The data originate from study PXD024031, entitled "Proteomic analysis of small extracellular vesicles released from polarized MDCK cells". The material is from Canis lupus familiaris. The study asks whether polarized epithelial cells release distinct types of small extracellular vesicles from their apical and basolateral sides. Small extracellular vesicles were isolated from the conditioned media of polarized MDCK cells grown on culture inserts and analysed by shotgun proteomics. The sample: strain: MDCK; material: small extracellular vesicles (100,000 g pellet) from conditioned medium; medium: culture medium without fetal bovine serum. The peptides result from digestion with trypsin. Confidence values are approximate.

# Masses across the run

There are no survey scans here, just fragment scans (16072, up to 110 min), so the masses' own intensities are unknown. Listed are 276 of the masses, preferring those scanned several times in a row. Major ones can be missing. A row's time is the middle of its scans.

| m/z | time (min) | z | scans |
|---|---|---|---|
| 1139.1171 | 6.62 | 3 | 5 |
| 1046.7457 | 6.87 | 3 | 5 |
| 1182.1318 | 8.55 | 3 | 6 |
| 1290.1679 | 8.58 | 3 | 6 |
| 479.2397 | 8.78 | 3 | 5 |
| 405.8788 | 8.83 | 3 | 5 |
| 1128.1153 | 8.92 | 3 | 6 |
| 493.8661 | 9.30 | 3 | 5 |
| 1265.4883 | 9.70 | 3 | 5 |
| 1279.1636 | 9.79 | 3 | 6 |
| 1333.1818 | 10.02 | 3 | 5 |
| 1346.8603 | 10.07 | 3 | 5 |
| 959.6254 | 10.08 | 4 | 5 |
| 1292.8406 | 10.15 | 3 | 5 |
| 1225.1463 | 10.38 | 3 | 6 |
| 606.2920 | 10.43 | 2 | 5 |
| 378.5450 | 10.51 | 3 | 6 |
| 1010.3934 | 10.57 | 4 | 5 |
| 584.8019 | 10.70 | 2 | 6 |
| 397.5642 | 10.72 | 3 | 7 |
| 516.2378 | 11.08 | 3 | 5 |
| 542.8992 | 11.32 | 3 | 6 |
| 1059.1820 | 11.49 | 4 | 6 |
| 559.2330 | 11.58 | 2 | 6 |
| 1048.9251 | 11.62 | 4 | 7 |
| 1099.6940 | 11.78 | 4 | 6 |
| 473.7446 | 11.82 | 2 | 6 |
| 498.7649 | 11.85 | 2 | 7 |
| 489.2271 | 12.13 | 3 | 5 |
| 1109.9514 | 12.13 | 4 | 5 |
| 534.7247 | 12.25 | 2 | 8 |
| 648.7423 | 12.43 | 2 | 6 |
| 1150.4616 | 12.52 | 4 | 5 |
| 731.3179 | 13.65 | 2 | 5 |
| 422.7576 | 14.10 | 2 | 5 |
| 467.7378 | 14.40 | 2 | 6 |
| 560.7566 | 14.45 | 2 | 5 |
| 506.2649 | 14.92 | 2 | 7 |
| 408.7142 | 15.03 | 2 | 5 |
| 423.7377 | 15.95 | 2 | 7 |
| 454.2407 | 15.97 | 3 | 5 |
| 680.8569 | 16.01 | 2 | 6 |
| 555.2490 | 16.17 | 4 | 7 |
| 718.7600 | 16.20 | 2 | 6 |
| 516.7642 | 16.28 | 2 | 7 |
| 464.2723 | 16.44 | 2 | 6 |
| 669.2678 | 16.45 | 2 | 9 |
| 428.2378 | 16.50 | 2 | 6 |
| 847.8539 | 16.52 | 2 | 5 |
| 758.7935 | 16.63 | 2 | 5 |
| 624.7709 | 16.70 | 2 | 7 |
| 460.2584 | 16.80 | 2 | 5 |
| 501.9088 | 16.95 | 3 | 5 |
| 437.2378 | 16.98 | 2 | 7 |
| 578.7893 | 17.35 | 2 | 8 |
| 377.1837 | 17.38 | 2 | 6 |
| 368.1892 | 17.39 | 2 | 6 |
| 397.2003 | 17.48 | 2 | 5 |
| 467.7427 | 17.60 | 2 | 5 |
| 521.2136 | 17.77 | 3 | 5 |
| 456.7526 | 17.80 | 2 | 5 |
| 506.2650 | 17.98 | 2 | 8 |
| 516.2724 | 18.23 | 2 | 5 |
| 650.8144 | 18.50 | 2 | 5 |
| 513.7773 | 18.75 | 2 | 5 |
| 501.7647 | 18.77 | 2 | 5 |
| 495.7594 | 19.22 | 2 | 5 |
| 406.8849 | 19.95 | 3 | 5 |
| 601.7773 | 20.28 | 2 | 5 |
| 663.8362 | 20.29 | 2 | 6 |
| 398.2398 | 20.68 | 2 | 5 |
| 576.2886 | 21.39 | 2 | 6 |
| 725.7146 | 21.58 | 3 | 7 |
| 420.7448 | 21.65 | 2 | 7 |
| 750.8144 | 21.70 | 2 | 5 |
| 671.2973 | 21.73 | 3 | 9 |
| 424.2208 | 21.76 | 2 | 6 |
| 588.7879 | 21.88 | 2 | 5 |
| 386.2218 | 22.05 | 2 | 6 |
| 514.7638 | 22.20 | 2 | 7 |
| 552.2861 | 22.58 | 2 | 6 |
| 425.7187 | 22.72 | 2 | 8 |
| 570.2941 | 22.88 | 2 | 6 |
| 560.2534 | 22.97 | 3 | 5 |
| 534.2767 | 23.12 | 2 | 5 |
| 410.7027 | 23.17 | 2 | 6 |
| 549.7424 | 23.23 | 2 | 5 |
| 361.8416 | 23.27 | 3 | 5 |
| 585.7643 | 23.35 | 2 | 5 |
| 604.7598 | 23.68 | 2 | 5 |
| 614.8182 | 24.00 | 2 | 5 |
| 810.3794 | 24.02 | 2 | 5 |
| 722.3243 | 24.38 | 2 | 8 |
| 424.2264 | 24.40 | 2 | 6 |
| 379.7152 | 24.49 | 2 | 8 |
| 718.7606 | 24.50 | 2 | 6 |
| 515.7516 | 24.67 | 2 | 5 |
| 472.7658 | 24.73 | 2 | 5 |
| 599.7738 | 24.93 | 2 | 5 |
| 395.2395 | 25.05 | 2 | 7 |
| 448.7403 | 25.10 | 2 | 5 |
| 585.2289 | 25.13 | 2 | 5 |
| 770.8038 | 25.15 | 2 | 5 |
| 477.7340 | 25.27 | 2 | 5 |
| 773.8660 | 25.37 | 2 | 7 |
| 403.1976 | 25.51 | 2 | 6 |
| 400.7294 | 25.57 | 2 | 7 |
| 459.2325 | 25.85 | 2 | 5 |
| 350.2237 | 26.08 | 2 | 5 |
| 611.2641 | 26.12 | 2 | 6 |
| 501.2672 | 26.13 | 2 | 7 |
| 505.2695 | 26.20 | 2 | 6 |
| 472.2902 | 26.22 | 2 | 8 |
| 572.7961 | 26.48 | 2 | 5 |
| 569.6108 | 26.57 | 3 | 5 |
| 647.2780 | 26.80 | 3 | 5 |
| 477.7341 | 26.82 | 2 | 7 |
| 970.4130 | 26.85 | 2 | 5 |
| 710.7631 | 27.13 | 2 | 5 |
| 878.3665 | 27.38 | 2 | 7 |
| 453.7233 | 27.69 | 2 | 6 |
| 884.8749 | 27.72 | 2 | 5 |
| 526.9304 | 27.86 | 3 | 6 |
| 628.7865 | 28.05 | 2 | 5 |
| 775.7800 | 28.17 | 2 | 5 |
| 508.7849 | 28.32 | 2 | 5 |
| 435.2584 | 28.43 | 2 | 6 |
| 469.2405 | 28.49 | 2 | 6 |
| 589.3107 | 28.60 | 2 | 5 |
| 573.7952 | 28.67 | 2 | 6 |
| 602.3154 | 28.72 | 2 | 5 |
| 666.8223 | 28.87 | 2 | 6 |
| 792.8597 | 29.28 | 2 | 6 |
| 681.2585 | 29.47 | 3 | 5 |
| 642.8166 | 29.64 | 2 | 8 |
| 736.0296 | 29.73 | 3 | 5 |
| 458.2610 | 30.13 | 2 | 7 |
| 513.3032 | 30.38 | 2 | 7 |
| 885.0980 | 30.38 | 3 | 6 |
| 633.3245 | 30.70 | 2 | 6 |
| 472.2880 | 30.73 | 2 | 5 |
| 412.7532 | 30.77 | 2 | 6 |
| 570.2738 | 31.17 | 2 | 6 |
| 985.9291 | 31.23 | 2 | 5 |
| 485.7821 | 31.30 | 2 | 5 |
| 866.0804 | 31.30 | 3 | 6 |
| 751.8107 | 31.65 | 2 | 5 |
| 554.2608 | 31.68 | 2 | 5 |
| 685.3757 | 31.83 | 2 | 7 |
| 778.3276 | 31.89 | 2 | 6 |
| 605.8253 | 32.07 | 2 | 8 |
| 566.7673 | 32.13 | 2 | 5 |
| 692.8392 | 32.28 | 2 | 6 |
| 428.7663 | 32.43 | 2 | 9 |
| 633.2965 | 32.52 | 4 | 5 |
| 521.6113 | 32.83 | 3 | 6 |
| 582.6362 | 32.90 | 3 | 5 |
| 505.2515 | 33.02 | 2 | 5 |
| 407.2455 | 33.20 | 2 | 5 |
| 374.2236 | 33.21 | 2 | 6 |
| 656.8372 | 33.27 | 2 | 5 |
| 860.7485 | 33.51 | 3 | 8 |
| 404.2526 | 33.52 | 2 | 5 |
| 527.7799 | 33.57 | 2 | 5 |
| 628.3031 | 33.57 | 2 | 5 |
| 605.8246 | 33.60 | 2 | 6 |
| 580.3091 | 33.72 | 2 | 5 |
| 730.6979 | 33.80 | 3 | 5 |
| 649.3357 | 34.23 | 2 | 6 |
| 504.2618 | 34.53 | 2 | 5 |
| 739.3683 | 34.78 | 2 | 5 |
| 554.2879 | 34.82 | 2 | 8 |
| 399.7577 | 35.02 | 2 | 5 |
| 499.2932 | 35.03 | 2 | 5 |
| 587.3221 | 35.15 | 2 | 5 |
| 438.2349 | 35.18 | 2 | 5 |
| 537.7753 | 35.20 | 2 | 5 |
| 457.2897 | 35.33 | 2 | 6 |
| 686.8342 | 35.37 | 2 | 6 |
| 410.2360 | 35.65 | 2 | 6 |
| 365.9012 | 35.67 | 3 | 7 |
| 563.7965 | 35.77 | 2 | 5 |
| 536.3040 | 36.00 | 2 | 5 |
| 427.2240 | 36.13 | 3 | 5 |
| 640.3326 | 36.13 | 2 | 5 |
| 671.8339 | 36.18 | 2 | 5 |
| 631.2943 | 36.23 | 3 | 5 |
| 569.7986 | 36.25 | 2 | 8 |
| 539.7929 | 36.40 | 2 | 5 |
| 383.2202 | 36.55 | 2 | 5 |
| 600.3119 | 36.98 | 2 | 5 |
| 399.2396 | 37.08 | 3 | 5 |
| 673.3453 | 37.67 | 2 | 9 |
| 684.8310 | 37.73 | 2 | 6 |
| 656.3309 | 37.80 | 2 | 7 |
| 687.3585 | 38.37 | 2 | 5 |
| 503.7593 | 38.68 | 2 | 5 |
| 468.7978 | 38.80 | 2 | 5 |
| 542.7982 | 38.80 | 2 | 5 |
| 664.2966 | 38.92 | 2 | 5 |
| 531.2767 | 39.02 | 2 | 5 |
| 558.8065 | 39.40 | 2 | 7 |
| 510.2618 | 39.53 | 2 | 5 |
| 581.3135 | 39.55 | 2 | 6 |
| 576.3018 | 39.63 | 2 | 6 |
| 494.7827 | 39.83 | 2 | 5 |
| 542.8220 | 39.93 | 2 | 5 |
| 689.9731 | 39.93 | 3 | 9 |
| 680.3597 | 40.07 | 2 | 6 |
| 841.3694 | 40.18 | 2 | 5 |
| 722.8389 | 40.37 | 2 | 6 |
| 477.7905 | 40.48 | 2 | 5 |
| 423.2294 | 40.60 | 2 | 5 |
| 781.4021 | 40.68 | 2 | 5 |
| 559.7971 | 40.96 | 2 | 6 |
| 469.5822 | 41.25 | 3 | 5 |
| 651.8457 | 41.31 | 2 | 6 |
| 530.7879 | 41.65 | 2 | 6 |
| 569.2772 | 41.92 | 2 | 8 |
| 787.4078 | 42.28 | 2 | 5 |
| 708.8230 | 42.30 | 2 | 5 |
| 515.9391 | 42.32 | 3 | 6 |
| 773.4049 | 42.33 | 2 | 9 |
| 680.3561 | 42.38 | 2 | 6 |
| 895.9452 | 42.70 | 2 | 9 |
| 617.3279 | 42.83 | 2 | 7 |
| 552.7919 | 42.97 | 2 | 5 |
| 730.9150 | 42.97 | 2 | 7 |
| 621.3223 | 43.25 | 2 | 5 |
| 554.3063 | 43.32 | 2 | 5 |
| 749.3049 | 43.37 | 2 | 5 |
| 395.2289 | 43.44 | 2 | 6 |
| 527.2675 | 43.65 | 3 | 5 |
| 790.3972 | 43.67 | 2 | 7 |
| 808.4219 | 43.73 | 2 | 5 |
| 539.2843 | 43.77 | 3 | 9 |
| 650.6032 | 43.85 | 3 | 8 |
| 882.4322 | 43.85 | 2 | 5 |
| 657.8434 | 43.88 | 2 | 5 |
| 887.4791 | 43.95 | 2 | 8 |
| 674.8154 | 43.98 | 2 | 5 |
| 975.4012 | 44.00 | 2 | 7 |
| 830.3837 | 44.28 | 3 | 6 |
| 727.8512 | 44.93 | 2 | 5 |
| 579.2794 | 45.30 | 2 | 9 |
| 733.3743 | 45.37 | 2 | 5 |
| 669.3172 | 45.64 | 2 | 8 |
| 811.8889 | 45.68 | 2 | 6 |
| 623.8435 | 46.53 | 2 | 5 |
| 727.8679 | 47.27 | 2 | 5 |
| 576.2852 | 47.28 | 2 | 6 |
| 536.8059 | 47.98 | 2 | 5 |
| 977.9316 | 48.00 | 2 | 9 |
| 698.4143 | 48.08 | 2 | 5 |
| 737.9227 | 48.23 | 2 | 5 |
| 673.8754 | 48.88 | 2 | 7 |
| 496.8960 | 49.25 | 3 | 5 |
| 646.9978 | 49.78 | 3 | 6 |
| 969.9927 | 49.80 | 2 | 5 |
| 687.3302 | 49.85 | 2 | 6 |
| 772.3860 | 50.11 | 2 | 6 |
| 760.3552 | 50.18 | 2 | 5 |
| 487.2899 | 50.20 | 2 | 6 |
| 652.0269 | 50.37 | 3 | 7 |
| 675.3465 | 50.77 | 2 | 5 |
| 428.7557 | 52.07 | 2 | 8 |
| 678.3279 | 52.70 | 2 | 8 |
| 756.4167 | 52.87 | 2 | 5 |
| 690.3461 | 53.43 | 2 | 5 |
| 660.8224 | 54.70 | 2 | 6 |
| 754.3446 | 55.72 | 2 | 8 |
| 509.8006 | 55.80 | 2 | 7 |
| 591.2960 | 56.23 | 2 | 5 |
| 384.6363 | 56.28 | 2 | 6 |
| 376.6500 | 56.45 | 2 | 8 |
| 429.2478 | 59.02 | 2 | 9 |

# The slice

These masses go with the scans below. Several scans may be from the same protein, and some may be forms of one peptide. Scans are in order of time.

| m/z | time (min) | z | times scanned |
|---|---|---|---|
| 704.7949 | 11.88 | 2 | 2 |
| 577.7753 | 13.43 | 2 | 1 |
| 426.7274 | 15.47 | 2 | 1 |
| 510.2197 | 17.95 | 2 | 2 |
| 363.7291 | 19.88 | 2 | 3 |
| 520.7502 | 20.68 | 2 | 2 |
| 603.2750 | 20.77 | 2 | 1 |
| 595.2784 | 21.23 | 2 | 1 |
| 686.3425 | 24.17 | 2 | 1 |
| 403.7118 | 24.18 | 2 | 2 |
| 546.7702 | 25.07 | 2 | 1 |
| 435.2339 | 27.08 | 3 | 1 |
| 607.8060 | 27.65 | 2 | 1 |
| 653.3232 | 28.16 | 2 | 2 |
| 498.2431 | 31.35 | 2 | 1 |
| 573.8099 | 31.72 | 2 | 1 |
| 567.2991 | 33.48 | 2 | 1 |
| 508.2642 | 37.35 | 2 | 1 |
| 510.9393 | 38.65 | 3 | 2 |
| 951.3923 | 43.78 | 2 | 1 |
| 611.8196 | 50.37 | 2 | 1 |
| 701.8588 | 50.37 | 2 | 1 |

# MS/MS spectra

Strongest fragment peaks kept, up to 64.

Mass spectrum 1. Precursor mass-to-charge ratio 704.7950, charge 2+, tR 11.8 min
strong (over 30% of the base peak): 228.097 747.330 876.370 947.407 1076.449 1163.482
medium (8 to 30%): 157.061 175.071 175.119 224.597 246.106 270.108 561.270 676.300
Sequence: SSASEAEADQEER (confident)
Protein: LIM domain and actin binding 1 (LIMA1, A0A8C0PHB9)
Identified fragments: 157.06: b2-H2O | 175.07: b2 | 175.12: y1 | 228.10: b3-H2O | 246.11: b3 | 561.27: y4 | 747.33: y6 | 876.37: y7 | 947.41: y8 | 1076.45: y9 | 1163.48: y10

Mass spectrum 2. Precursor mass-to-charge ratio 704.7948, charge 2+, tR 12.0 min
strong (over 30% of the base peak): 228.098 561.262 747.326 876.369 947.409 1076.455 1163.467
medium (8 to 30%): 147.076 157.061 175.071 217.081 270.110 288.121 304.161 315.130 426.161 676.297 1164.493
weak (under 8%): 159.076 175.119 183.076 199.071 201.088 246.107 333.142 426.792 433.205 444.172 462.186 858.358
The same precursor as scan 1 and at about the same time. Shared peaks include scan 1's b3, y1, y4, y6, y7, y8, y9 and y10.
Sequence: SSASEAEADQEER (confident)
Protein: LIM domain and actin binding 1 (LIMA1, A0A8C0PHB9)
Identified fragments: 147.08: a2 | 157.06: b2-H2O | 159.08: int(SA) | 175.07: b2 | 175.12: y1 | 183.08: int(EA-H2O) | 199.07: int(SE-H2O) | 201.09: int(EA) | 217.08: int(SE) | 228.10: b3-H2O | 246.11: b3 | 270.11: int(ASE-H2O) | 288.12: int(ASE) | 304.16: y2 | 315.13: b4-H2O | 333.14: b4 | 433.21: y3 | 444.17: b5-H2O | 462.19: b5 | 561.26: y4 | 676.30: y5 | 747.33: y6 | 858.36: y7-H2O | 876.37: y7 | 947.41: y8 | 1076.46: y9 | 1163.47: y10

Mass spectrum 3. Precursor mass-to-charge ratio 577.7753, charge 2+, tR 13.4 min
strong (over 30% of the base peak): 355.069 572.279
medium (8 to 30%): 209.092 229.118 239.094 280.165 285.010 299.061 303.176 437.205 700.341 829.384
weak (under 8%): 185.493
Sequence: EPVEQPGDGAR (fairly confident)
Protein: Scaffold attachment factor B (SAFB, A0A8C0PCU5)
Identified fragments: 209.09: b2-H2O | 229.12: int(VE) | 303.18: y3 | 437.21: b4-H2O | 572.28: y6 | 700.34: y7 | 829.38: y8

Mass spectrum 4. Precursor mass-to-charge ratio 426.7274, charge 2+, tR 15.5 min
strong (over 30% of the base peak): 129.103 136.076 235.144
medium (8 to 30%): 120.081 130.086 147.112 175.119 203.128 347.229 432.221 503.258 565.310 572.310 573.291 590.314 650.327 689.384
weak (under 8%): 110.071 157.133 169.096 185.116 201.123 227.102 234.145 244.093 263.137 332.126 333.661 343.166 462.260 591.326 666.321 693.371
Sequence: YVQDLSK (confident)
Protein: UTP--glucose-1-phosphate uridylyltransferase (UGP2, A0A8C0Q2E5)
Identified fragments: 129.10: y1-H2O | 130.09: y1-NH3 | 136.08: Imm-Y | 147.11: y1 | 201.12: int(LS) | 234.15: y2 | 235.14: a2 | 244.09: int(QD) | 263.14: b2 | 347.23: y3 | 462.26: y4 | 572.31: y5-H2O | 573.29: y5-NH3 | 590.31: y5 | 689.38: y6

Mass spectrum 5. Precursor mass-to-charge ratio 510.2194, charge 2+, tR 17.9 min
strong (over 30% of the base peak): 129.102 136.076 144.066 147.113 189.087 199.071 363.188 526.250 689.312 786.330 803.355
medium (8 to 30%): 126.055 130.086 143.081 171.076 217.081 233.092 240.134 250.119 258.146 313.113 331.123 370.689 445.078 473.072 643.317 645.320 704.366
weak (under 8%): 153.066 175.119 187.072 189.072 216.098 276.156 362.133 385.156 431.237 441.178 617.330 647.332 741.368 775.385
Sequence: DTNYYSEK (confident)
Protein: Tetraspanin (TSPAN6, A0A8C0NB88)
Identified fragments: 129.10: y1-H2O | 130.09: y1-NH3 | 136.08: Imm-Y | 147.11: y1 | 189.09: a2 | 199.07: b2-H2O | 216.10: int(TN) | 217.08: b2 | 258.15: y2-H2O | 276.16: y2 | 313.11: b3-H2O | 331.12: b3 | 363.19: y3 | 441.18: int(NYY) | 526.25: y4 | 689.31: y5 | 786.33: y6-NH3 | 803.36: y6

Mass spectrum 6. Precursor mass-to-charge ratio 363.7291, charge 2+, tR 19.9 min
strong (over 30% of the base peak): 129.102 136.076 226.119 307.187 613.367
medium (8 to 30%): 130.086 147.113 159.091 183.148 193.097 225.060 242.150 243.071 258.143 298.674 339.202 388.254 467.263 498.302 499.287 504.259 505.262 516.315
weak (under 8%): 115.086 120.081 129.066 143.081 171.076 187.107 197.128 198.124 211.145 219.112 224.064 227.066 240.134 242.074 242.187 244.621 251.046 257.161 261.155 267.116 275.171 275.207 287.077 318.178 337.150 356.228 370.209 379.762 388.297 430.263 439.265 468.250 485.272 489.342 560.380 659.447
Sequence: unassigned

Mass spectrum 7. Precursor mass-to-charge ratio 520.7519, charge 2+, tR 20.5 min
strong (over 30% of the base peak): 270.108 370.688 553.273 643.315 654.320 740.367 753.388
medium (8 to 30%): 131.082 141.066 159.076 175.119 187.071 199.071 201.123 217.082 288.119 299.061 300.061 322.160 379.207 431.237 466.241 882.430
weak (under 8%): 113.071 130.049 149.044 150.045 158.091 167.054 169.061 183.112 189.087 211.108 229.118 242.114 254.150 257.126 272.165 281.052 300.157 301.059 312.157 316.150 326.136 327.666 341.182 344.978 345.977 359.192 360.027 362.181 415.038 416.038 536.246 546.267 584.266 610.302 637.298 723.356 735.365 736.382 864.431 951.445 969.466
Sequence: ASEVTSSGFR (confident)
Protein: von Willebrand factor A domain-containing protein 1 (VWA1, A0A8C0Q2Y6)
Identified fragments: 131.08: a2 | 141.07: b2-H2O | 158.09: y1-NH3 | 159.08: b2 | 175.12: y1 | 183.11: int(VT-H2O) | 189.09: int(TS) | 199.07: int(SE-H2O) | 201.12: int(VT) | 211.11: int(EV-H2O) | 217.08: int(SE) | 229.12: int(EV) | 270.11: b3-H2O | 288.12: b3 | 316.15: int(SEV) | 327.67: y6++ | 362.18: y3-NH3 | 379.21: y3 | 466.24: y4 | 536.25: y5-NH3 | 553.27: y5 | 637.30: y6-NH3 | 654.32: y6 | 753.39: y7 | 882.43: y8 | 951.45: y9-H2O | 969.47: y9
Looks chimeric with: EGIPPDQQR, charge 2, m/z 520.26; its peaks: 187.07: b2 | 300.16: b3 | 431.24: y3 | 643.32: y5 | 740.37: y6

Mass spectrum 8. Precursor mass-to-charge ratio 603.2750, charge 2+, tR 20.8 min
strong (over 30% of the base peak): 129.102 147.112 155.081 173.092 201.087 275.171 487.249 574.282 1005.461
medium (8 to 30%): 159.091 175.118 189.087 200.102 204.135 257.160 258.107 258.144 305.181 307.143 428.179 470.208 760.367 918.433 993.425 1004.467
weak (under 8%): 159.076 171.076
Sequence: AESGTWSPDQK (confident)
Protein: a variant or close relative of Pro-epidermal growth factor (EGF, Q9BEA0)
Identified fragments: 129.10: y1-H2O | 147.11: y1 | 159.08: int(GT) | 159.09: Imm-W | 173.09: a2 | 201.09: b2 | 257.16: y2-H2O | 258.14: y2-NH3 | 275.17: y2 | 428.18: b5-H2O | 487.25: y4 | 574.28: y5 | 760.37: y6 | 918.43: y8 | 1005.46: y9

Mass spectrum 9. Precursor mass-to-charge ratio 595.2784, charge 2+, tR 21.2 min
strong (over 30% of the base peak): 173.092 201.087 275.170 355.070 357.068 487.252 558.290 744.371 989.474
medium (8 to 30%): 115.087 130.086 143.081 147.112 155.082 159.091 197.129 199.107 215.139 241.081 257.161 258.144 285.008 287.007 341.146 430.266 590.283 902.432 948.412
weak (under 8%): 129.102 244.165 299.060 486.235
Sequence: AESGTWAPDQK (confident)
Protein: Pro-epidermal growth factor (EGF, Q9BEA0)
Identified fragments: 129.10: y1-H2O | 130.09: y1-NH3 | 147.11: y1 | 159.09: Imm-W | 173.09: a2 | 201.09: b2 | 257.16: y2-H2O | 258.14: y2-NH3 | 275.17: y2 | 341.15: int(PDQ) | 486.24: y9-H2O++ | 487.25: y4 | 558.29: y5 | 744.37: y6 | 902.43: y8 | 989.47: y9

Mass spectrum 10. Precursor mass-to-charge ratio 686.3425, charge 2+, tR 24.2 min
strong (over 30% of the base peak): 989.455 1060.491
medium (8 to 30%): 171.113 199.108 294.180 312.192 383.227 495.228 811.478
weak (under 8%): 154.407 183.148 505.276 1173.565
Sequence: TPLAPEEETQTR (fairly confident)
Protein: Choline/ethanolamine transporter FLVCR1 (A0A8C0RDU8)
Identified fragments: 171.11: a2 | 199.11: b2 | 294.18: b3-H2O | 312.19: b3 | 383.23: b4 | 495.23: y8++ | 505.28: y4 | 989.46: y8 | 1060.49: y9 | 1173.57: y10

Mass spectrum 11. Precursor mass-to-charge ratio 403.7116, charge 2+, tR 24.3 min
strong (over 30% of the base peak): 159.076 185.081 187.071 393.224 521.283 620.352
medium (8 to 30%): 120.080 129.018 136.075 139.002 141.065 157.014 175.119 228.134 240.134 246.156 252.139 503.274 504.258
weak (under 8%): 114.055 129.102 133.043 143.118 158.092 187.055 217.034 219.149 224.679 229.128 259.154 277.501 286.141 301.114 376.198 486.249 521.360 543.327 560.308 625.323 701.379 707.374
Sequence: DAVQFAR (confident)
Protein: Calpain-7 (CAPN7, A0A8P0N8P8)
Identified fragments: 120.08: Imm-F | 158.09: y1-NH3 | 159.08: a2 | 175.12: y1 | 187.07: b2 | 228.13: int(VQ) | 229.13: y2-NH3 | 246.16: y2 | 286.14: b3 | 376.20: y3-NH3 | 393.22: y3 | 503.27: y4-H2O | 504.26: y4-NH3 | 521.28: y4 | 620.35: y5

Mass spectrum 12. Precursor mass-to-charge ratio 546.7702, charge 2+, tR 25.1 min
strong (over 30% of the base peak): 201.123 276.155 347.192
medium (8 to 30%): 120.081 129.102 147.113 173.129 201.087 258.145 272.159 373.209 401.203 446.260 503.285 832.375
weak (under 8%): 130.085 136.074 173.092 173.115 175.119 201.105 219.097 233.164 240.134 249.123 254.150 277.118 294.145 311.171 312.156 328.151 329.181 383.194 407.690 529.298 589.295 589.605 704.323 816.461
Sequence: none found

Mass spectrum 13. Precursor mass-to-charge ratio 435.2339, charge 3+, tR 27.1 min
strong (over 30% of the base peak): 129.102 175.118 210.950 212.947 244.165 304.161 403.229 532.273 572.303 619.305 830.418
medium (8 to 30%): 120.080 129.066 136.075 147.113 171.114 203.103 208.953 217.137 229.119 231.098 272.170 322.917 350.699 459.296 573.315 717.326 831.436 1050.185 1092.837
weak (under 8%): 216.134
Sequence: GASKEVLSEVER (confident)
Protein: T-complex protein 1 subunit gamma (CCT3, A0A8C0T730)
Identified fragments: 129.07: b2 | 175.12: y1 | 216.13: int(SK) | 229.12: int(EV) | 304.16: y2 | 403.23: y3 | 532.27: y4 | 572.30: b6 | 619.31: y5

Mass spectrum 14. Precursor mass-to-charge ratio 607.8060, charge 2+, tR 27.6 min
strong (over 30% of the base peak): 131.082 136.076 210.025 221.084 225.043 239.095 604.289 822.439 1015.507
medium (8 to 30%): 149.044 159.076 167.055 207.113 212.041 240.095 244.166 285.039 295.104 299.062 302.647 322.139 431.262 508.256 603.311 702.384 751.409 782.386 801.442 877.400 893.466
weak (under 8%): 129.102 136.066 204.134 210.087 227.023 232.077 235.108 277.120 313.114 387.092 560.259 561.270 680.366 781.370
Sequence: SAYAAATATYPK (confident)
Protein: Hepatocyte growth factor-regulated tyrosine kinase substrate (HGS, A0A8C0PUN4)
Identified fragments: 129.10: y1-H2O | 131.08: a2 | 136.08: Imm-Y | 159.08: b2 | 244.17: y2 | 322.14: b3 | 680.37: y6 | 751.41: y7 | 822.44: y8 | 893.47: y9

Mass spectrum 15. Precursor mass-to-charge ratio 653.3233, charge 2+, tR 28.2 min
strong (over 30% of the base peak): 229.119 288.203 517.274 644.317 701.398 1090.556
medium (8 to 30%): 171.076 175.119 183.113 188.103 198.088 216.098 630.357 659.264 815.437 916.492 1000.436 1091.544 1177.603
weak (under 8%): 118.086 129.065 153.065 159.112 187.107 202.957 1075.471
Sequence: QSSSTNAINDLR (confident)
Protein: LIM domain and actin binding 1 (LIMA1, A0A8C0PHB9)
Identified fragments: 175.12: y1 | 188.10: a2 | 198.09: b2-H2O | 216.10: b2 | 229.12: int(DL) | 288.20: y2 | 517.27: y4 | 630.36: y5 | 644.32: precursor-H2O++ | 659.26: b7-NH3 | 701.40: y6 | 815.44: y7 | 916.49: y8 | 1000.44: b10-H2O | 1090.56: y10

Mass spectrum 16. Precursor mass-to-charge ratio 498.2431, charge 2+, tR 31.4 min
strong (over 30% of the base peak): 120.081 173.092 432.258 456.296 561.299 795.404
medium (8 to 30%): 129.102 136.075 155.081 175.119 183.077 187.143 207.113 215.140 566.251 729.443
Sequence: EASFEGISR (confident)
Protein: Xaa-Pro dipeptidase (A0A8C0LZG1)
Identified fragments: 120.08: Imm-F | 173.09: a2 | 175.12: y1 | 183.08: b2-H2O | 432.26: y4 | 561.30: y5 | 795.40: y7

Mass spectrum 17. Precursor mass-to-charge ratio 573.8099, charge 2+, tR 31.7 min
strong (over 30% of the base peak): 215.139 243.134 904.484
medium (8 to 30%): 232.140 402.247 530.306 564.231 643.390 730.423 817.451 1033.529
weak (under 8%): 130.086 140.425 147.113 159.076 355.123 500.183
Sequence: IESSSLQGIGR (confident)
Protein: Pro-epidermal growth factor (EGF, Q9BEA0)
Identified fragments: 215.14: a2 | 232.14: y2 | 243.13: b2 | 402.25: y4 | 530.31: y5 | 643.39: y6 | 730.42: y7 | 817.45: y8 | 904.48: y9 | 1033.53: y10

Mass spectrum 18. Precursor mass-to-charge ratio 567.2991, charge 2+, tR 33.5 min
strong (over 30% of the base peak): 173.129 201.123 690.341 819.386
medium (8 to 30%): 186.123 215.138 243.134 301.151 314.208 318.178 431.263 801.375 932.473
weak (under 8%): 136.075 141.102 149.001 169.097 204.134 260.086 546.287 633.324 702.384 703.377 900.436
Sequence: SLIEGSDLNGK with an M+1 precursor (confident)
Protein: Pro-epidermal growth factor (EGF, Q9BEA0)
Identified fragments: 173.13: a2 | 186.12: y2-H2O | 201.12: b2 | 204.13: y2 | 215.14: int(IE-CO) | 243.13: int(IE) | 260.09: int(GSD) | 301.15: y3-NH3 | 314.21: b3 | 318.18: y3 | 431.26: y4 | 546.29: y5 | 633.32: y6 | 690.34: y7 | 801.38: y8-H2O | 819.39: y8 | 932.47: y9

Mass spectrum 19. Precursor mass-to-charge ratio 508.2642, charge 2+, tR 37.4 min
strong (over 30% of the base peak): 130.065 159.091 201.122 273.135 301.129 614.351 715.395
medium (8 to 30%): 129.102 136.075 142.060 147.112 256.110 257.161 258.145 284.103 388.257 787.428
Sequence: NWTPELQK (confident)
Protein: Calpain-7 (CAPN7, A0A8P0N8P8)
Identified fragments: 129.10: y1-H2O | 147.11: y1 | 159.09: Imm-W | 257.16: y2-H2O | 258.15: y2-NH3 | 273.14: a2 | 284.10: b2-NH3 | 301.13: b2 | 388.26: y3 | 614.35: y5 | 715.40: y6

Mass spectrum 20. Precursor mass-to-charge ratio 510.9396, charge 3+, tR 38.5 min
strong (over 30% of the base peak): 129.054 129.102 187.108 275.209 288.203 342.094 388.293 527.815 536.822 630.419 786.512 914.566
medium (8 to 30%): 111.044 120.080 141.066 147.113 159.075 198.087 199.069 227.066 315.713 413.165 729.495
Sequence: EDDVGTGAGVLEIKK (confident)
Protein: T-complex protein 1 subunit gamma (CCT3, A0A8C0T730)
Identified fragments: 129.10: y1-H2O | 141.07: int(GT-H2O) | 147.11: y1 | 159.08: int(GT) | 227.07: b2-H2O | 275.21: y2 | 315.71: y5++ | 342.09: b3-H2O | 388.29: y3 | 527.82: y11-H2O++ | 536.82: y11++ | 630.42: y5 | 729.50: y6 | 786.51: y7 | 914.57: y9

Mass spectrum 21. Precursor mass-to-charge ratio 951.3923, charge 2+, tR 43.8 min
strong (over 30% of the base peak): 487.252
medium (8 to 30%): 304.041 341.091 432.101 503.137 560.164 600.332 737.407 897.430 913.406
Sequence: C(pyrocam)C(cam)QAGC(cam)ATIC(cam)HLPNEK (fairly confident)
Protein: WAP four-disulfide core domain protein 2 (WFDC2, Q28894)
Identified fragments: 304.04: b2 | 432.10: b3 | 487.25: y4 | 503.14: b4 | 560.16: b5 | 600.33: y5 | 737.41: y6 | 897.43: y7

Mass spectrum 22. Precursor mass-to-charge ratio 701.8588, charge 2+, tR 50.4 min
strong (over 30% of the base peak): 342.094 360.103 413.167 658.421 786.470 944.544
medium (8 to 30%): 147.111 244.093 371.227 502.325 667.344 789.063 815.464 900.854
Compared with scan 20, this peptide measures about 128.09 Da lighter. Recurring here: that scan's y1. Shifted by that mass: that scan's y5 to 502.33 (y4 here), y7 to 658.42 (y6 here), y9 to 786.47 (y8 here).
Sequence: EDDVGTGAGVLEIK (fairly confident)
Protein: T-complex protein 1 subunit gamma (CCT3, A0A8C0T730)
Identified fragments: 147.11: y1 | 342.09: b3-H2O | 360.10: b3 | 371.23: y3-H2O | 502.33: y4 | 658.42: y6 | 786.47: y8 | 944.54: y10

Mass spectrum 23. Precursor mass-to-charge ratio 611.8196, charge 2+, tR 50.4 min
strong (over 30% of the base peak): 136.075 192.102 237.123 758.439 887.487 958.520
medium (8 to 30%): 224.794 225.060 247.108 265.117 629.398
Sequence: YTAEEIEVLR (fairly confident)
Protein: Calpain-7 (CAPN7, A0A8P0N8P8)
Identified fragments: 136.08: Imm-Y | 237.12: a2 | 247.11: b2-H2O | 265.12: b2 | 629.40: y5 | 758.44: y6 | 887.49: y7 | 958.52: y8

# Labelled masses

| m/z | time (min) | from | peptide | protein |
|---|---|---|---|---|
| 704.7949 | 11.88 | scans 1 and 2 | SSASEAEADQEER | LIMA1 |
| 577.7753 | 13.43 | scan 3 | EPVEQPGDGAR | SAFB |
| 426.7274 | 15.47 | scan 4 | YVQDLSK | UGP2 |
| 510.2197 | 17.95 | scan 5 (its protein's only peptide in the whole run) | DTNYYSEK | TSPAN6 (rests on one peptide) |
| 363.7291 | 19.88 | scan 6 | unknown | - |
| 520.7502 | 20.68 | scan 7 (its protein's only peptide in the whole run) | ASEVTSSGFR | VWA1 (rests on one peptide) |
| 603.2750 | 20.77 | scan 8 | AESGTWSPDQK | a variant or close relative of EGF |
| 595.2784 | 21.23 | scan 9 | AESGTWAPDQK | EGF |
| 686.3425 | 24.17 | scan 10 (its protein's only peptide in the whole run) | TPLAPEEETQTR | Choline/ethanolamine transporter FLVCR1 (A0A8C0RDU8) (rests on one peptide) |
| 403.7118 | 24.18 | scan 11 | DAVQFAR | CAPN7 |
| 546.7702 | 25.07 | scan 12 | unknown | - |
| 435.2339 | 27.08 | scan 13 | GASKEVLSEVER | CCT3 |
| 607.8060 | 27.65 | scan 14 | SAYAAATATYPK | HGS |
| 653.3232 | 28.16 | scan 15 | QSSSTNAINDLR | LIMA1 |
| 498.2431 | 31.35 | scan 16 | EASFEGISR | Xaa-Pro dipeptidase (A0A8C0LZG1) |
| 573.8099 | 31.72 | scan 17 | IESSSLQGIGR | EGF |
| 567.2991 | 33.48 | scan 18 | SLIEGSDLNGK with an M+1 precursor | EGF |
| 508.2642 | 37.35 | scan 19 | NWTPELQK | CAPN7 |
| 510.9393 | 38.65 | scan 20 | EDDVGTGAGVLEIKK | CCT3 |
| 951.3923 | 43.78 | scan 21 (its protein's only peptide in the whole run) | C(pyrocam)C(cam)QAGC(cam)ATIC(cam)HLPNEK | WFDC2 (rests on one peptide) |
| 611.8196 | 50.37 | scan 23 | YTAEEIEVLR | CAPN7 |
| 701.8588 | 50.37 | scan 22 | EDDVGTGAGVLEIK | CCT3 |

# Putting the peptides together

- Scans 1, 2 and 15: 2 peptides of LIM domain and actin binding 1 (LIMA1, A0A8C0PHB9). These scans cover residues 111-123 and 282-293 of its 762 residues.
- Scans 8, 9, 17 and 18: 4 peptides of Pro-epidermal growth factor (EGF, Q9BEA0) or of its close relatives.
- Scans 11, 19 and 23: 3 peptides of Calpain-7 (CAPN7, A0A8P0N8P8). These scans cover residues 218-224, 413-422 and 705-712 of its 1022 residues.
- Scans 13, 20 and 22: 3 peptides of T-complex protein 1 subunit gamma (CCT3, A0A8C0T730). These scans cover residues 340-354 and 378-389 of its 545 residues.